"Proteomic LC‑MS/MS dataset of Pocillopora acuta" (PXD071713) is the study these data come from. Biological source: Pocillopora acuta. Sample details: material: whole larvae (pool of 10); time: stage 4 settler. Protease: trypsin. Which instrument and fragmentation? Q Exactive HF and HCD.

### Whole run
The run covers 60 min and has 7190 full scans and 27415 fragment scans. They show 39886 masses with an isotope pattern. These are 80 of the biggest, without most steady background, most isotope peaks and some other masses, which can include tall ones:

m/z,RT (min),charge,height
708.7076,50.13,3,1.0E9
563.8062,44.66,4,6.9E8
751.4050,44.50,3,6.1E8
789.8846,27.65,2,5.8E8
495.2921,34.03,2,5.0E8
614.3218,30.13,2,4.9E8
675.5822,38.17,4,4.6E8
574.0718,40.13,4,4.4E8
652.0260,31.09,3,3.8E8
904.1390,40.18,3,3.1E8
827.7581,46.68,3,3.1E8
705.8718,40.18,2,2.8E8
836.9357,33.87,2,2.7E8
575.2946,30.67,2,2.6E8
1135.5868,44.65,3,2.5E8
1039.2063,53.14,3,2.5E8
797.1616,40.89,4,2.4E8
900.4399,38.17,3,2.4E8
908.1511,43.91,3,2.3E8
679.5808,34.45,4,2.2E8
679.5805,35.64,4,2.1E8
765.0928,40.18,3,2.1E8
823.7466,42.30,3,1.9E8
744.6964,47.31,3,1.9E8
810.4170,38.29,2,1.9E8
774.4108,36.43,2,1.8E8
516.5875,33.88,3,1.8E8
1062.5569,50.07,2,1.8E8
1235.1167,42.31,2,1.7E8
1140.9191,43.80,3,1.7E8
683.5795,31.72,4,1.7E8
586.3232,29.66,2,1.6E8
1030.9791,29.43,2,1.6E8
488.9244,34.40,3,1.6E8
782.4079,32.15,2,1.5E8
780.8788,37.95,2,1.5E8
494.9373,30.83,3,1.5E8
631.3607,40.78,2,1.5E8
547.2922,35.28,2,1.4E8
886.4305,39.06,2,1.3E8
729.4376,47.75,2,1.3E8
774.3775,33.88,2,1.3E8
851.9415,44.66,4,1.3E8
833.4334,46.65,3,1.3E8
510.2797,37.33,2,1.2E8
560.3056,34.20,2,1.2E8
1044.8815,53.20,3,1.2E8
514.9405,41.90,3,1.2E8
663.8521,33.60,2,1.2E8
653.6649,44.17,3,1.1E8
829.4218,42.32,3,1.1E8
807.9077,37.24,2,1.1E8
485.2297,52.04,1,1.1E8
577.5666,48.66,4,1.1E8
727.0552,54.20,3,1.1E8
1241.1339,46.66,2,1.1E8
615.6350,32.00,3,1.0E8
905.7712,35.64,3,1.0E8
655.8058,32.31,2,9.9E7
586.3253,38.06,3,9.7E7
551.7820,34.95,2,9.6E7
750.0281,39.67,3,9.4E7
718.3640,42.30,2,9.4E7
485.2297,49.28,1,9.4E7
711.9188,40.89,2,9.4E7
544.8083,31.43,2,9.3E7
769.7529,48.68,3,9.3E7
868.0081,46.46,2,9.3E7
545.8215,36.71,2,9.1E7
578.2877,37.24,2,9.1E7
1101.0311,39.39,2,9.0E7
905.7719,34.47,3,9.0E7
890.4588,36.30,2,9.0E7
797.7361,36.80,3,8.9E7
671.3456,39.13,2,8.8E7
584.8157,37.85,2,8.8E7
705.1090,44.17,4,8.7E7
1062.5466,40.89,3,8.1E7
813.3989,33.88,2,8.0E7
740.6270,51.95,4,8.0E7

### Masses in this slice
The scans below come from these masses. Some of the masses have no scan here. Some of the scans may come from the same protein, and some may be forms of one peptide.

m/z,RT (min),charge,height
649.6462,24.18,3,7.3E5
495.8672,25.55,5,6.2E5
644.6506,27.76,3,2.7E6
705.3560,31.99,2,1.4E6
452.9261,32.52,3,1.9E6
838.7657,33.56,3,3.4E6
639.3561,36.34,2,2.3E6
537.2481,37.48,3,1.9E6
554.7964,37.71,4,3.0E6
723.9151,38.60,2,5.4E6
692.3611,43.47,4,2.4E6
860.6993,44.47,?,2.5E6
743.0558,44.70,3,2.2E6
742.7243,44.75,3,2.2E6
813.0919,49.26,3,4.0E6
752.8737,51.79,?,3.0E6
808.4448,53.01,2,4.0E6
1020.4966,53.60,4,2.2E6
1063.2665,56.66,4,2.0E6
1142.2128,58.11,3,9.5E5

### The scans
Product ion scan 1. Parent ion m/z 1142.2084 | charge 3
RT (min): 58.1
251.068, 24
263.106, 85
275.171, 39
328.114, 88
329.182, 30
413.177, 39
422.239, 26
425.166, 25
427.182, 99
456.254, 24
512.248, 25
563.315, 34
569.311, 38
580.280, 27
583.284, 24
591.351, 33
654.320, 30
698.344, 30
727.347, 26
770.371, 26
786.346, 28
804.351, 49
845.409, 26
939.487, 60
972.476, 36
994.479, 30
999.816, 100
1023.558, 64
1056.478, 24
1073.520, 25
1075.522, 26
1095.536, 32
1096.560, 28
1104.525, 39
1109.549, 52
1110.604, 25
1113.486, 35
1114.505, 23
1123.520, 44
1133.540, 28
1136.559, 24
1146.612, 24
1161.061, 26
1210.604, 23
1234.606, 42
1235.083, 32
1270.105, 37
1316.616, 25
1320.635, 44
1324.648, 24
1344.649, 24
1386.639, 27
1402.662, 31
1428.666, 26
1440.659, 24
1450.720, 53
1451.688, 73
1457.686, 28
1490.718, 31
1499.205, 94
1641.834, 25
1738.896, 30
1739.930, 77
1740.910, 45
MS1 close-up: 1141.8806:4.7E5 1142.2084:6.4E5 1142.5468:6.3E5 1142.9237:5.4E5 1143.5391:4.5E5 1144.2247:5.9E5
Ion assignments: y3 +AGK = 275.171; y4 +F = 422.239; y5 +F = 569.311; y6 +E = 698.344; y7 +F = 845.409; y9 +DI = 1073.520; y11 +RD = 1344.649; y19^2+ = 1104.525; y20^2+ +L = 1161.061; y21^2+ +F = 1234.606; y22^2+ +A = 1270.105; y23^2+ +T = 1320.635; y25^2+ +PY = 1450.720; y26^2+ +P = 1499.205; b4 = 427.182; y26-NH3^2+ = 1490.718; int PDD = 328.114; int PDDP = 425.166
Peptide: VPDDPPYTAFLGNLSYDVDRDDIFEFFAGK isolated at M+1
Assignment confidence: 90%

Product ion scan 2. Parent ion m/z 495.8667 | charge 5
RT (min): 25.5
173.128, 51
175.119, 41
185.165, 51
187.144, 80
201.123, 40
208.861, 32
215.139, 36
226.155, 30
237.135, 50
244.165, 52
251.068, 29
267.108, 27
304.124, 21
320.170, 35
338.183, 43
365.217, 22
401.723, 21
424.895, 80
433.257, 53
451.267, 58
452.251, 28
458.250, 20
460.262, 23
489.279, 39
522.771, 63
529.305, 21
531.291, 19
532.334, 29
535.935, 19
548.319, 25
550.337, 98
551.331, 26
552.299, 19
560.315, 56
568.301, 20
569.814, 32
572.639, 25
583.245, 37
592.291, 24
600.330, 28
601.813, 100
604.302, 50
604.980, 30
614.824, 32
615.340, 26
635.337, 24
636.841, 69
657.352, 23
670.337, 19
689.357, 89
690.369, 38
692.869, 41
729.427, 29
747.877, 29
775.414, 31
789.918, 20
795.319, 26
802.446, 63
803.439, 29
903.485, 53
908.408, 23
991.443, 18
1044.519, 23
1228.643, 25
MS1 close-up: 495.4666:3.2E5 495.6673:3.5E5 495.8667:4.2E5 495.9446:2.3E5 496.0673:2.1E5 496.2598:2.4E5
Ion assignments: y4 = 560.315; y5 +E = 689.357; y6 +L = 802.446; y6^2+ = 401.723; y7 +T = 903.485; y7^2+ = 452.251; y10 +PDI = 1228.643; y10^2+ = 614.824; y12^2+ +HE = 747.877; y15^3+ +STQ = 604.302; b2 +VH = 237.135; b3 +T = 338.183; b4 +I = 451.267; b5 +V = 550.337; y11-H2O^2+ = 670.337; b3-H2O = 320.170; b4-H2O = 433.257; b5-H2O = 532.334
Peptide: VHTIVISTQHEPDITLEEQRK isolated at M+2
Assignment confidence: 95%

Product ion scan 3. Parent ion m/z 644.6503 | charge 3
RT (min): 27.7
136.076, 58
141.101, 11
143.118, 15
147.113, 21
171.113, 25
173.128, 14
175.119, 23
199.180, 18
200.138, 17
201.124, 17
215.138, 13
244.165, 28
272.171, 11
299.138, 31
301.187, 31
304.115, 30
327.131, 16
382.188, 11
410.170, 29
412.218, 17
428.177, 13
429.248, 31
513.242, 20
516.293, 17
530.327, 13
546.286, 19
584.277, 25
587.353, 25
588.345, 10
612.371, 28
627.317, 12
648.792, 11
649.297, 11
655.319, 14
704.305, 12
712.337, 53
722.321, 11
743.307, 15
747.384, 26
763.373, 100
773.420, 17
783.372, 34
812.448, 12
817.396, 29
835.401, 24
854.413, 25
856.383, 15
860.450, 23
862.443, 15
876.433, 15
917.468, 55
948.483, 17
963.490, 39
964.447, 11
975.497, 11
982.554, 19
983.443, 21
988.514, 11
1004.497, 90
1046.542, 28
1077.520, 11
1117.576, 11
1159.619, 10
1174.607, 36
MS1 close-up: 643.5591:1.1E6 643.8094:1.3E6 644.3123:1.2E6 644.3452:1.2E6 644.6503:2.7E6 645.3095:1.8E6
Ion assignments: y1 +K = 147.113; y5 = 513.242; y6 +A = 584.277; y7 +A = 655.319; y8 +G = 712.337; y9 +A = 783.372; y10 +A = 854.413; y11 +E = 983.443; b8 = 835.401; b9 +I = 948.483; b10 +E = 1077.520; b8-H2O = 817.396; Y immonium = 136.076
Peptide: IPATGMYTIEAAGAAGGHDK isolated at M+1
Assignment confidence: 90%

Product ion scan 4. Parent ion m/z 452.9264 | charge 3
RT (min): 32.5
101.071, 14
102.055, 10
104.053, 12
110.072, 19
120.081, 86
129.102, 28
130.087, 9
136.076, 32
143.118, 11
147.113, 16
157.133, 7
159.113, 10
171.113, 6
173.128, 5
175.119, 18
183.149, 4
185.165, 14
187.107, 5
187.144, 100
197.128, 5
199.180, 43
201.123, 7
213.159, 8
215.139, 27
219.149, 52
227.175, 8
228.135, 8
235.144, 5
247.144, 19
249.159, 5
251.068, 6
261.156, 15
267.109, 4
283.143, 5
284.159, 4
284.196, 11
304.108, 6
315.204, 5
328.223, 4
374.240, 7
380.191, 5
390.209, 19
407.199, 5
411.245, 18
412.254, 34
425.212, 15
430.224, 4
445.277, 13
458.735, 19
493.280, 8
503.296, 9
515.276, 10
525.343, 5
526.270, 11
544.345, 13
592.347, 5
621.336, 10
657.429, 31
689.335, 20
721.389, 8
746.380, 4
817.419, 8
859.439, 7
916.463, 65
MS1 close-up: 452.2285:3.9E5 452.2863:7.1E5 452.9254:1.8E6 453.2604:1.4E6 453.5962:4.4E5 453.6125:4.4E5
Ion assignments: y1 +R = 175.119; y3 +HV = 411.245; y4 +D = 526.270; y5 +Y = 689.335; y7 +GL = 859.439; y7^2+ = 430.224; y8 +G = 916.463; y8^2+ = 458.735; y9^2+ +I = 515.276; b2 +TI = 215.139; b3 +L = 328.223; b2-H2O = 197.128; a2 = 187.144; int IGG = 228.135; int LIG = 284.196; H immonium = 110.072; Y immonium = 136.076
Peptide: TILIGGLYDHVR
Assignment confidence: 99%
Probably mixed in: FVLVAINK/2 at m/z 452.29, with y1 = 147.113; b2 = 247.144; y2 = 261.156; y3 = 374.240; y4 = 445.277; y5 = 544.345; y6 = 657.429

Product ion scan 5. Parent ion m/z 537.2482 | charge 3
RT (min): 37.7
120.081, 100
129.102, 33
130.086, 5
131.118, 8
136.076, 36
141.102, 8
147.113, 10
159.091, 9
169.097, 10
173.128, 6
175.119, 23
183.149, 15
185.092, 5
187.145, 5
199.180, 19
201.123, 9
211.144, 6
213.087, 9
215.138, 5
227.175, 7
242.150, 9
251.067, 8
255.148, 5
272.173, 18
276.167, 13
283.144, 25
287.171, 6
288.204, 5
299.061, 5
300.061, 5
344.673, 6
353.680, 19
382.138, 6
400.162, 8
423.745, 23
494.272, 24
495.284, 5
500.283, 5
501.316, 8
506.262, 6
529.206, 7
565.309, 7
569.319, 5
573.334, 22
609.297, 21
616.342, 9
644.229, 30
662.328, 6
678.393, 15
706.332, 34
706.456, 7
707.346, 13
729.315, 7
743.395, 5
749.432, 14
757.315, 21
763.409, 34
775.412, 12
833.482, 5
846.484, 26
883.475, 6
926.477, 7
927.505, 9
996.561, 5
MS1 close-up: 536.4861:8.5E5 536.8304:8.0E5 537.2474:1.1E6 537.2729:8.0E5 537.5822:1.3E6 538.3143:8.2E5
Ion assignments: y1 +R = 175.119; y4 +TFA = 494.272; y5 +D = 609.297; y6^2+ +P = 353.680; b3 +DFH = 400.162; b4 +E = 529.206; b5 +D = 644.229; b6 +L = 757.315; y6-H2O^2+ = 344.673; a6 = 729.315; int HED = 382.138; F immonium = 120.081
Peptide: DFHEDLFPDTFAR
Assignment confidence: 99%

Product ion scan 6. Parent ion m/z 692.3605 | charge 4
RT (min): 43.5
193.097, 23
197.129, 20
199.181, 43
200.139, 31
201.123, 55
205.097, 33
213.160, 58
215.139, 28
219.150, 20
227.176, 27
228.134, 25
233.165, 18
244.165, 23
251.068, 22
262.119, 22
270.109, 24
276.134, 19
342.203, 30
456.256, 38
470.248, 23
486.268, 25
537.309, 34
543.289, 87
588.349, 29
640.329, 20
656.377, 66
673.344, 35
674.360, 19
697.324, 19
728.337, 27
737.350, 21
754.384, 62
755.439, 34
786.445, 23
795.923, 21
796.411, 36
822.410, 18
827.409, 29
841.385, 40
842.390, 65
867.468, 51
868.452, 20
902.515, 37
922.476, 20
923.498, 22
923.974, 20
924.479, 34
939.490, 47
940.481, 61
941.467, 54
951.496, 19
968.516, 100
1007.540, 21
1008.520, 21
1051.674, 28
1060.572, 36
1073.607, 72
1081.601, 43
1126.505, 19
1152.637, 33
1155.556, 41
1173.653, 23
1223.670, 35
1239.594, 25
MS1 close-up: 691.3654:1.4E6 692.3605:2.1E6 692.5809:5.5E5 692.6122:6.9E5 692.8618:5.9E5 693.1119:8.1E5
Ion assignments: y6 = 754.384; y7 +L = 867.468; y8 +T = 968.516; y9 +L = 1081.601; y10 +A = 1152.637; y11 +A = 1223.670; b2 +GF = 205.097; b3 +G = 262.119; y8-NH3 = 951.496; b18-NH3^2+ = 941.467; parent^3+ = 922.476
Peptide: GFGYAEFVDKESLVAALTLNNEHLK isolated at M+1
Assignment confidence: 90%

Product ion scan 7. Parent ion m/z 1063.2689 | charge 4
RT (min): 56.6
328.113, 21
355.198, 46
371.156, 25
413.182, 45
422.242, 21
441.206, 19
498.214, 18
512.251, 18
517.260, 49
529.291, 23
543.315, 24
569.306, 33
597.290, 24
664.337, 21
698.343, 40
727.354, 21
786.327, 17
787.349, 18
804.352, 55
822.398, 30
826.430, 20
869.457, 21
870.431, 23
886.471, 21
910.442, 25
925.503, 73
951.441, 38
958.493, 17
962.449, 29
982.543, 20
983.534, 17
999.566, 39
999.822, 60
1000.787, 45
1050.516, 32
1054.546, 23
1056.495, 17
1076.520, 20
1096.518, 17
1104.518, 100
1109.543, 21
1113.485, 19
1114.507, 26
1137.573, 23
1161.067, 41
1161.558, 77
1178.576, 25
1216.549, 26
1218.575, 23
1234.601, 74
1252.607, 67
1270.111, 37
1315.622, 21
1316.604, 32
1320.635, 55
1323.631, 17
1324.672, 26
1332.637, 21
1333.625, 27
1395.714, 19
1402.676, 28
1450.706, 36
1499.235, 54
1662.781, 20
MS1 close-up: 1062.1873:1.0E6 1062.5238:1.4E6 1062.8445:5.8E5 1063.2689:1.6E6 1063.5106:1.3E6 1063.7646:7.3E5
Ion assignments: y4 = 422.242; y5 +F = 569.306; y8 +IFE = 958.493; y16^2+ = 962.449; y19^2+ +GNL = 1104.518; y20^2+ +L = 1161.067; y21^2+ +F = 1234.601; y22^2+ +A = 1270.111; y23^2+ +T = 1320.635; y25^2+ +PY = 1450.706; y26^2+ +P = 1499.235; y26^3+ = 999.822; y28^3+ +DD = 1076.520; y29^2+ +P = 1662.781; b5 = 498.214; b6 +V = 597.290; b7 +T = 698.343; b8 +K = 826.430; b9 +V = 925.503; b11 +PD = 1137.573; b12 +D = 1252.607; y9-NH3 = 1056.495; b13-NH3 = 1332.637; int PDD = 328.113
Peptide: GPDIDVTKVPDDPPYTAFLGNLSYDVDRDDIFEFFAGK isolated at M+1
Assignment confidence: 90%

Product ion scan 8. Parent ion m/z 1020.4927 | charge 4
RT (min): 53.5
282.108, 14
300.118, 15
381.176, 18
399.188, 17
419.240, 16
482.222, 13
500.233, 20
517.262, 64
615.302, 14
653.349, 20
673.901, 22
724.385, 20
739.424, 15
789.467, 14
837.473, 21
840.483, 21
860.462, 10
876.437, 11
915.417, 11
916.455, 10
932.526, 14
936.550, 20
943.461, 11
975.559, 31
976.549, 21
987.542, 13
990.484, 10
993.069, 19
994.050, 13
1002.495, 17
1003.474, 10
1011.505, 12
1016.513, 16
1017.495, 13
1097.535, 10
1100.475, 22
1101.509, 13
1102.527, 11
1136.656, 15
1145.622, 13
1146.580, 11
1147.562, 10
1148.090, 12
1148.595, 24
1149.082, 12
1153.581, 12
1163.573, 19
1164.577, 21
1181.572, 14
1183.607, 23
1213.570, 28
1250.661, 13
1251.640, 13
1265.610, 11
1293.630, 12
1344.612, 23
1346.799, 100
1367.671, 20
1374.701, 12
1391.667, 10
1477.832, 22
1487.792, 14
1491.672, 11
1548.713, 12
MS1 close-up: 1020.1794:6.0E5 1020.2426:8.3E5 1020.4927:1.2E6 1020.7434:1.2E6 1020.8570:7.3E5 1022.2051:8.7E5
Ion assignments: y5 = 653.349; y6 +A = 724.385; y7 +L = 837.473; y7^2+ = 419.240; y8 +V = 936.550; y10 +TV = 1136.656; y12 +PL = 1346.799; y12^2+ = 673.901; y13 +M = 1477.832; y13^2+ = 739.424; y20^2+ = 1148.090; y21^2+ +A = 1183.607; y23^2+ +GY = 1293.630; b5 = 615.302; b9 = 915.417; b11 +QG = 1100.475; b12 +L = 1213.570; b13 +M = 1344.612; b14 +F = 1491.672; b15 +G = 1548.713; y20^2+ iso1 = 1148.595
Peptide: KEEDIGAGDQGLMFGYATDETEELMPLTVVLAHNLNR isolated at M+2
Assignment confidence: 90%

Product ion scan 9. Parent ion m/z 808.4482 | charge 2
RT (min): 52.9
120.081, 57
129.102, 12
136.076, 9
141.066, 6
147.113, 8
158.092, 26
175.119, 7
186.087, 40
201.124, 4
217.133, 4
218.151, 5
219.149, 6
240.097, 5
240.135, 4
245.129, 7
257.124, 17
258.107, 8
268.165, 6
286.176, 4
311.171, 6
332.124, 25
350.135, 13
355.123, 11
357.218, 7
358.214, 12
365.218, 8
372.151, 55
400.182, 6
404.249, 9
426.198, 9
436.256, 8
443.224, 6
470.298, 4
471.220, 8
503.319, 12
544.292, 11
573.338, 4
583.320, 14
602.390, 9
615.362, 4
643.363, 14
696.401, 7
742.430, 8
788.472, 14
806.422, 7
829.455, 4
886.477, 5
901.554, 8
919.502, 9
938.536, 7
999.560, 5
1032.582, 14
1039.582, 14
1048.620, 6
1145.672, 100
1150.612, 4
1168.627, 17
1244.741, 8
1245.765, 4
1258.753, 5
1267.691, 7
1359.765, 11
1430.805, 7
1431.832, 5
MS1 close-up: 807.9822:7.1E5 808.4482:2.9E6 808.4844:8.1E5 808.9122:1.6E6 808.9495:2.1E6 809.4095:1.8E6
Ion assignments: y1 +K = 147.113; y4 +SGI = 404.249; y5 +V = 503.319; y6 +V = 602.390; y7 +W = 788.472; y8 +L = 901.554; y9 +F = 1048.620; y10 +P = 1145.672; y10^2+ = 573.338; y11 +V = 1244.741; y12 +D = 1359.765; y13 +A = 1430.805; b2 +NA = 186.087; b3 +A = 257.124; b4 +D = 372.151; b5 +V = 471.220; y1-H2O = 129.102; b3-NH3 = 240.097; b4-NH3 = 355.123; a2 = 158.092; a5 = 443.224; int PF-CO = 217.133; int PF = 245.129; int AAD = 258.107; int PFL = 358.214; int PFLW = 544.292; int PFLWV = 643.363; int PFLWVV = 742.430; F immonium = 120.081
Peptide: NAADVPFLWVVSGIK
Assignment confidence: 99%
Probably mixed in: ATLALIILQDQFLR/2 at m/z 807.98, with y1 = 175.119; b3 = 286.176; b5 = 470.298; y7 = 919.502; y8 = 1032.582; y10 = 1258.753

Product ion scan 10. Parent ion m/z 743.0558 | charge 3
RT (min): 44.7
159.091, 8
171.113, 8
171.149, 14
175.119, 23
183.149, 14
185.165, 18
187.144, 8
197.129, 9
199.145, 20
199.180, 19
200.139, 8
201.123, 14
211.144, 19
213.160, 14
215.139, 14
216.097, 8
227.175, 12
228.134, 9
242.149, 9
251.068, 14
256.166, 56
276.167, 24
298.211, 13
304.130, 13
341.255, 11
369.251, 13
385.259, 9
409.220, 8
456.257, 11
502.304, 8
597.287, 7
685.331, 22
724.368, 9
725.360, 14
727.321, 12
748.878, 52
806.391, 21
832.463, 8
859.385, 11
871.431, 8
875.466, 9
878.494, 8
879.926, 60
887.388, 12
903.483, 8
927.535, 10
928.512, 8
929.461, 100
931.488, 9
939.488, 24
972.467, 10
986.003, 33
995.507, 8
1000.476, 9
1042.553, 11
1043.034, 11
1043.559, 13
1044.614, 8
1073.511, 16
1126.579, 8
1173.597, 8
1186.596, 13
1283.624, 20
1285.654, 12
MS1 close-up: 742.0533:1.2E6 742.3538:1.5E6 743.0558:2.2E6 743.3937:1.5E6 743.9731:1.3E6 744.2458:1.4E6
Ion assignments: y1 +R = 175.119; y3 +SF = 409.220; y5 +FE = 685.331; y7 +SD = 887.388; y8 +I = 1000.476; y11 +PSV = 1283.624; y13^2+ +GR = 748.878; y14^2+ +N[Deamidated] = 806.391; y15^2+ +F = 879.926; y16^2+ +V = 929.461; y17^2+ +I = 986.003; y18^2+ +L = 1042.553; b3 +AAL = 256.166; b4 +I = 369.251; a4 = 341.255; int IV-CO = 185.165; int LI-CO = 199.180; int IS = 201.123; int IV = 213.160; int LI = 227.175; int ALI = 298.211
Peptide: AALIVFN[Deamidated]GRPSVISDFESFR isolated at M+1
Assignment confidence: 90%

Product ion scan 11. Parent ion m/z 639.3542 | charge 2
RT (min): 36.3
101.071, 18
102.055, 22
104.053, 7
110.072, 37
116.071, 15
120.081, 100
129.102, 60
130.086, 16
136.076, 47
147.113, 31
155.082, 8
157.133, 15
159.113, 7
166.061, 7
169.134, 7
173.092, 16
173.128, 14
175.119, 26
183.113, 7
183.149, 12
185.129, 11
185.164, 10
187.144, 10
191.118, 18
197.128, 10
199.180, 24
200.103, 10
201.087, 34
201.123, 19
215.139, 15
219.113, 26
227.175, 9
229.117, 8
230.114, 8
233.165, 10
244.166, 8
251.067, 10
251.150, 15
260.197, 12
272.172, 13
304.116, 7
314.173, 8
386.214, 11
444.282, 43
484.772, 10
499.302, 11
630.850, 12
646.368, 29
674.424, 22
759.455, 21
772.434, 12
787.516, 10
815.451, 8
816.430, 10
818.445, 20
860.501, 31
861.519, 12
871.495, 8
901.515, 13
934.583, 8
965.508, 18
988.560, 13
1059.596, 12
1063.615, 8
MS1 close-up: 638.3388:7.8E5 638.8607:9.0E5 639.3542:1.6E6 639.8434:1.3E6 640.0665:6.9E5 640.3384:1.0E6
Ion assignments: y1 +R = 175.119; y2 +P = 272.172; y3 +N = 386.214; y4 +L = 499.302; y5 +F = 646.368; y6 +L = 759.455; y7 +T = 860.501; y8 +Q = 988.560; y9 +A = 1059.596; b2 +FA = 219.113; a2 = 191.118; Q immonium = 101.071; F immonium = 120.081
Peptide: FAAQTLFLNPR
Assignment confidence: 99%
Probably mixed in: AEIFNM[Oxidation]IPSLK/2 at m/z 639.84, with y1 = 147.113; b2 = 201.087; y2 = 260.197; b3 = 314.173; y4 = 444.282; y7 = 818.445; y8 = 965.508

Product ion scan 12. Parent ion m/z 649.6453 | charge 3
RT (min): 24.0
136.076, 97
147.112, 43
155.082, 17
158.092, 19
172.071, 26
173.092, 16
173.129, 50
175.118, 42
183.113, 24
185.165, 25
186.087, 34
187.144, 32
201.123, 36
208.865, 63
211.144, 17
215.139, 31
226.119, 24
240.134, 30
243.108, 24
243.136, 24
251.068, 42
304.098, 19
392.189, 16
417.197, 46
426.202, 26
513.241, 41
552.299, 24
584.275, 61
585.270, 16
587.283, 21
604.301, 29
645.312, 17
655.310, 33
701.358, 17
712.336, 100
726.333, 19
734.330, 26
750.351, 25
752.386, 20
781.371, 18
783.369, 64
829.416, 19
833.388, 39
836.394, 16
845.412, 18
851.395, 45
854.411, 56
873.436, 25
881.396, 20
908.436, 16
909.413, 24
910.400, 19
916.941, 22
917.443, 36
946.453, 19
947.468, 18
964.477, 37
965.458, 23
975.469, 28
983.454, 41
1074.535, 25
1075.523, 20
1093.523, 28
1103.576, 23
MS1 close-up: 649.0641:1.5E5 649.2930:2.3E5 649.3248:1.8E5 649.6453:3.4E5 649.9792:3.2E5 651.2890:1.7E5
Ion assignments: y1 +K = 147.112; y5 = 513.241; y6 +A = 584.275; y7 +A = 655.310; y8 +G = 712.336; y9 +A = 783.369; y9^2+ = 392.189; y10 +A = 854.411; y11 +E = 983.454; y17^2+ = 833.388; b2 +IP = 211.144; b6 = 587.283; b7 +Y = 750.351; b8 +T = 851.395; b9 +I = 964.477; b10 +E = 1093.523; y10-H2O = 836.394; b10-H2O = 1075.523; int AT-H2O = 155.082; int AT = 173.092; int AGG = 186.087; int TI-CO = 187.144; int TI = 215.139; int IE = 243.136; Y immonium = 136.076
Peptide: IPATGM[Oxidation]YTIEAAGAAGGHDK
Assignment confidence: 99%

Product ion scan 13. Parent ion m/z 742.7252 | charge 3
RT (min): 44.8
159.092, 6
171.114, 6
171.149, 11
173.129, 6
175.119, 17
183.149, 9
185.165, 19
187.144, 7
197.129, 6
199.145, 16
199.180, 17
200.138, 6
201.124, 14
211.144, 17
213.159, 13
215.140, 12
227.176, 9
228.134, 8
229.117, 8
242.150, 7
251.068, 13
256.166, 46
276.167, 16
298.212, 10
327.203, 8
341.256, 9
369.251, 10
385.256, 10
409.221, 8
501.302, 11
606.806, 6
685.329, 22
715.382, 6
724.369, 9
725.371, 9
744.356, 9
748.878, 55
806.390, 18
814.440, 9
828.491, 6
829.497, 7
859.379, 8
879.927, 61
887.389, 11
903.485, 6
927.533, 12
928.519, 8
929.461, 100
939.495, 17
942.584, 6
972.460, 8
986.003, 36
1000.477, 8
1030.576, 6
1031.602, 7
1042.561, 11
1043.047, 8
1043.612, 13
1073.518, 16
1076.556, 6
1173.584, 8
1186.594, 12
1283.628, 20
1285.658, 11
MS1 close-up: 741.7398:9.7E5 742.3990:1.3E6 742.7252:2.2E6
Ion assignments: y1 +R = 175.119; y3 +SF = 409.221; y5 +FE = 685.329; y7 +SD = 887.389; y8 +I = 1000.477; y11 +PSV = 1283.628; y13^2+ +GR = 748.878; y14^2+ +N[Deamidated] = 806.390; y15^2+ +F = 879.927; y16^2+ +V = 929.461; y17^2+ +I = 986.003; b3 +AAL = 256.166; b4 +I = 369.251; a4 = 341.256; int IS-CO = 173.129; int IV-CO = 185.165; int LI-CO = 199.180; int IS = 201.124; int IV = 213.159; int LI = 227.176; int ALI = 298.212
Peptide: AALIVFN[Deamidated]GRPSVISDFESFR
Assignment confidence: 99%

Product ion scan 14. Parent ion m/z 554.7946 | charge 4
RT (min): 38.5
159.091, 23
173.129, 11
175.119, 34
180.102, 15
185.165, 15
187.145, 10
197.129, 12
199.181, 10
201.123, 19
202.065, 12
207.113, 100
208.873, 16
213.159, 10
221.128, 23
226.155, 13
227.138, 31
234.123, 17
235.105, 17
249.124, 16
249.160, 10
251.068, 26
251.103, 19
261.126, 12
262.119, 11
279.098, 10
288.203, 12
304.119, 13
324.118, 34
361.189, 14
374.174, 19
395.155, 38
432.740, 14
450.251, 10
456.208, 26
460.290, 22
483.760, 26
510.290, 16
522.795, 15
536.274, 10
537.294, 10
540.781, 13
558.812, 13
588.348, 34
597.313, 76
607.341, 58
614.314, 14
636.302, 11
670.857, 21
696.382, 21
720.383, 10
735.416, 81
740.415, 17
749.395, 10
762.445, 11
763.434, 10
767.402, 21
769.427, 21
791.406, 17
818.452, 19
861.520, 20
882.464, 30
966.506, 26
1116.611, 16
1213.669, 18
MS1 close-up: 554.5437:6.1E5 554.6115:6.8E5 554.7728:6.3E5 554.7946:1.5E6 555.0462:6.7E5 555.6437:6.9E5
Ion assignments: y1 +R = 175.119; y6 = 740.415; y8 +PE = 966.506; y8^2+ = 483.760; y9^2+ +N = 540.781; y10^2+ +F = 614.314; y11^2+ +I = 670.857; b2 +NF = 262.119; b3 +V = 361.189; a2 = 234.123; W immonium = 159.091
Peptide: NFVTQWVIFNPEHSVNKR isolated at M+1
Assignment confidence: 98%

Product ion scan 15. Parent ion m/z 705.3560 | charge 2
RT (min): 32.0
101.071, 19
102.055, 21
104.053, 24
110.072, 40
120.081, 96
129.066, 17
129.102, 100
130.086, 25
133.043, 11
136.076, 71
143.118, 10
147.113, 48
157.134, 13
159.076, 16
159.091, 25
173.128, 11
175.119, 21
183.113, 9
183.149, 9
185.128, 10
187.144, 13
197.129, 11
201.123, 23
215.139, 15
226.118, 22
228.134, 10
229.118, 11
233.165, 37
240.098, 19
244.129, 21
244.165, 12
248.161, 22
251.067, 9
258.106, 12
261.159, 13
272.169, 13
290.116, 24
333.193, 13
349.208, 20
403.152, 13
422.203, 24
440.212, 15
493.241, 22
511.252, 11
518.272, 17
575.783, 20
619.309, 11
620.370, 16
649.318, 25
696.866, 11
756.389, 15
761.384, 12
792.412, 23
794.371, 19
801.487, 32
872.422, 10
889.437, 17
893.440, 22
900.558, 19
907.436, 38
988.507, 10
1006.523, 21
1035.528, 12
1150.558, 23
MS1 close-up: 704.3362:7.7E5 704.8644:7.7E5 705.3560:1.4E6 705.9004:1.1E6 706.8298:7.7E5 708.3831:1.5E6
Ion assignments: y1 +K = 147.113; y7 = 794.371; y8 +V = 893.440; y9 +L = 1006.523; b2 +TG = 159.076; b3 +M = 290.116; y1-H2O = 129.102; y1-NH3 = 130.086; y9-H2O = 988.507; E immonium = 102.055; M immonium = 104.053; C(cam) immonium = 133.043
Peptide: TGMILVC[Carbamidomethyl]GEITSK isolated at M+1
Assignment confidence: 90%

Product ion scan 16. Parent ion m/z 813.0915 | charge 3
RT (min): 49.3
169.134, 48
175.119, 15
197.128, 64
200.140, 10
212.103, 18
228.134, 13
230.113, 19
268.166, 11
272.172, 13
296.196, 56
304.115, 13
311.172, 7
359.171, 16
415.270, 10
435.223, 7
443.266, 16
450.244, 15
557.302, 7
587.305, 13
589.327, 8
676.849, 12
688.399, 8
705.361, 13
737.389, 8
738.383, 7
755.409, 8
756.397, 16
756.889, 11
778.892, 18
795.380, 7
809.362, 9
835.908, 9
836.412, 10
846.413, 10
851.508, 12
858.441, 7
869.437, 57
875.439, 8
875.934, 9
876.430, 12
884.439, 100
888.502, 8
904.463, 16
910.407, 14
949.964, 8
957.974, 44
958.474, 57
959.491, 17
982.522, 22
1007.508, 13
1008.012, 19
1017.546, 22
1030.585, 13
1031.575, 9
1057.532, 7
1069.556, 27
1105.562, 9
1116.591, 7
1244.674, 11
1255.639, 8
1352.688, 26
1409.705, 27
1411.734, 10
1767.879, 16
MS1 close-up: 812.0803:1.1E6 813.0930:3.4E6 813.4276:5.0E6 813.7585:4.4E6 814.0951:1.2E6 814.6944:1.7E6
Ion assignments: y1 +R = 175.119; y4 +GFA = 450.244; y5 +H = 587.305; y8 +GPQ = 869.437; y8^2+ = 435.223; y9 +L = 982.522; y10 +S = 1069.556; y11 +W = 1255.639; y12 +P = 1352.688; y12^2+ = 676.849; y13 +G = 1409.705; y13^2+ = 705.361; y14^2+ +F = 778.892; y15^2+ +N = 835.908; y16 +P = 1767.879; y16^2+ = 884.439; y17^2+ +F = 957.974; y18^2+ +V = 1007.508; y20^2+ +PV = 1105.562; b3 +GGI = 228.134; y16-H2O^2+ = 875.439; y16-NH3^2+ = 875.934; a3 = 200.140; int PV-CO = 169.134; int PV = 197.128; int PN = 212.103; int PVV = 296.196; int FPN = 359.171; int PVVF = 443.266; y15^2+ iso1 = 836.412; y16-NH3^2+ iso1 = 876.430; y17^2+ iso1 = 958.474; y18^2+ iso1 = 1008.012
Peptide: GGIPVVFPNFGPWSLGPQHGFAR
Assignment confidence: 99%
Probably mixed in: GPLLDVAASLGLEIEK/2 at m/z 812.96, with b3 = 268.166; y8 = 888.502; y10 = 1030.585; y12 = 1244.674

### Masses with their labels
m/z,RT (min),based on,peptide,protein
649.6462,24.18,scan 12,IPATGM[Oxidation]YTIEAAGAAGGHDK,Uncharacterized protein (A0A3M6V379)
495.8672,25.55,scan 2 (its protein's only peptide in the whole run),VHTIVISTQHEPDITLEEQRK isolated at M+2,S-adenosylmethionine synthase (A0AAU9WM91) (rests on one peptide)
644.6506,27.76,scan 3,IPATGMYTIEAAGAAGGHDK isolated at M+1,Uncharacterized protein (A0A3M6V379)
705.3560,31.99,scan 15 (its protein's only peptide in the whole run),TGMILVC[Carbamidomethyl]GEITSK isolated at M+1,S-adenosylmethionine synthase (A0AAU9WM91) (rests on one peptide)
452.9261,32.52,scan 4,TILIGGLYDHVR,Uncharacterized protein (A0A3M6UUK7)
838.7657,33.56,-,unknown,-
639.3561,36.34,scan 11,FAAQTLFLNPR,Uncharacterized protein (A0A3M6UUK7)
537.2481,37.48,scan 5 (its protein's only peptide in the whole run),DFHEDLFPDTFAR,Coronin (A0A3M6TJC1) (rests on one peptide)
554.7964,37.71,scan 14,NFVTQWVIFNPEHSVNKR isolated at M+1,Uncharacterized protein (A0A3M6V379)
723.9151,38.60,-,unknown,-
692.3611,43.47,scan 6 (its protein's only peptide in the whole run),GFGYAEFVDKESLVAALTLNNEHLK isolated at M+1,RRM domain-containing protein (A0A3M6TCV5) (rests on one peptide)
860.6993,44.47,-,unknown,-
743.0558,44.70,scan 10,AALIVFN[Deamidated]GRPSVISDFESFR isolated at M+1,Uncharacterized protein (A0A3M6UUK7)
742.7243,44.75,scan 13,AALIVFN[Deamidated]GRPSVISDFESFR,Uncharacterized protein (A0A3M6UUK7)
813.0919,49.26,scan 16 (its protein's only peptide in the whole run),GGIPVVFPNFGPWSLGPQHGFAR,Galactose mutarotase (A0A3M6TVD6) (rests on one peptide)
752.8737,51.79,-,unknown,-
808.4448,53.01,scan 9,NAADVPFLWVVSGIK,Uncharacterized protein (A0A3M6V379)
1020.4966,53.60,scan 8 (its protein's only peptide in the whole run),KEEDIGAGDQGLMFGYATDETEELMPLTVVLAHNLNR isolated at M+2,S-adenosylmethionine synthase (A0AAU9WM91) (rests on one peptide)
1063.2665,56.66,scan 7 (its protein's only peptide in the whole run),GPDIDVTKVPDDPPYTAFLGNLSYDVDRDDIFEFFAGK isolated at M+1,RRM domain-containing protein (A0A3M6TCV5) (rests on one peptide)
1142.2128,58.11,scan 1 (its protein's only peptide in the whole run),VPDDPPYTAFLGNLSYDVDRDDIFEFFAGK isolated at M+1,RRM domain-containing protein (A0A3M6TCV5) (rests on one peptide)

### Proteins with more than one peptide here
- Scans 1, 6 and 7: 3 peptides of RRM domain-containing protein (pdam_00021476, A0A3M6TCV5, Pocillopora damicornis). These scans cover residues 108-145 and 162-186 of its 625 residues.
- Scans 2, 8 and 15: 3 peptides of S-adenosylmethionine synthase (PMEA_00007449, A0AAU9WM91, Pocillopora meandrina). These scans cover residues 78-90, 142-178 and 216-236 of its 412 residues.
- Scans 3, 9, 12 and 14: 3 peptides of Uncharacterized protein (pdam_00019317, A0A3M6V379, Pocillopora damicornis). These scans cover residues 121-135, 231-248 and 295-314 of its 539 residues.
- Scans 4, 10, 11 and 13: 3 peptides of Uncharacterized protein (pdam_00010587, A0A3M6UUK7, Pocillopora damicornis). These scans cover residues 2839-2858, 3249-3260 and 4038-4048 of its 4134 residues.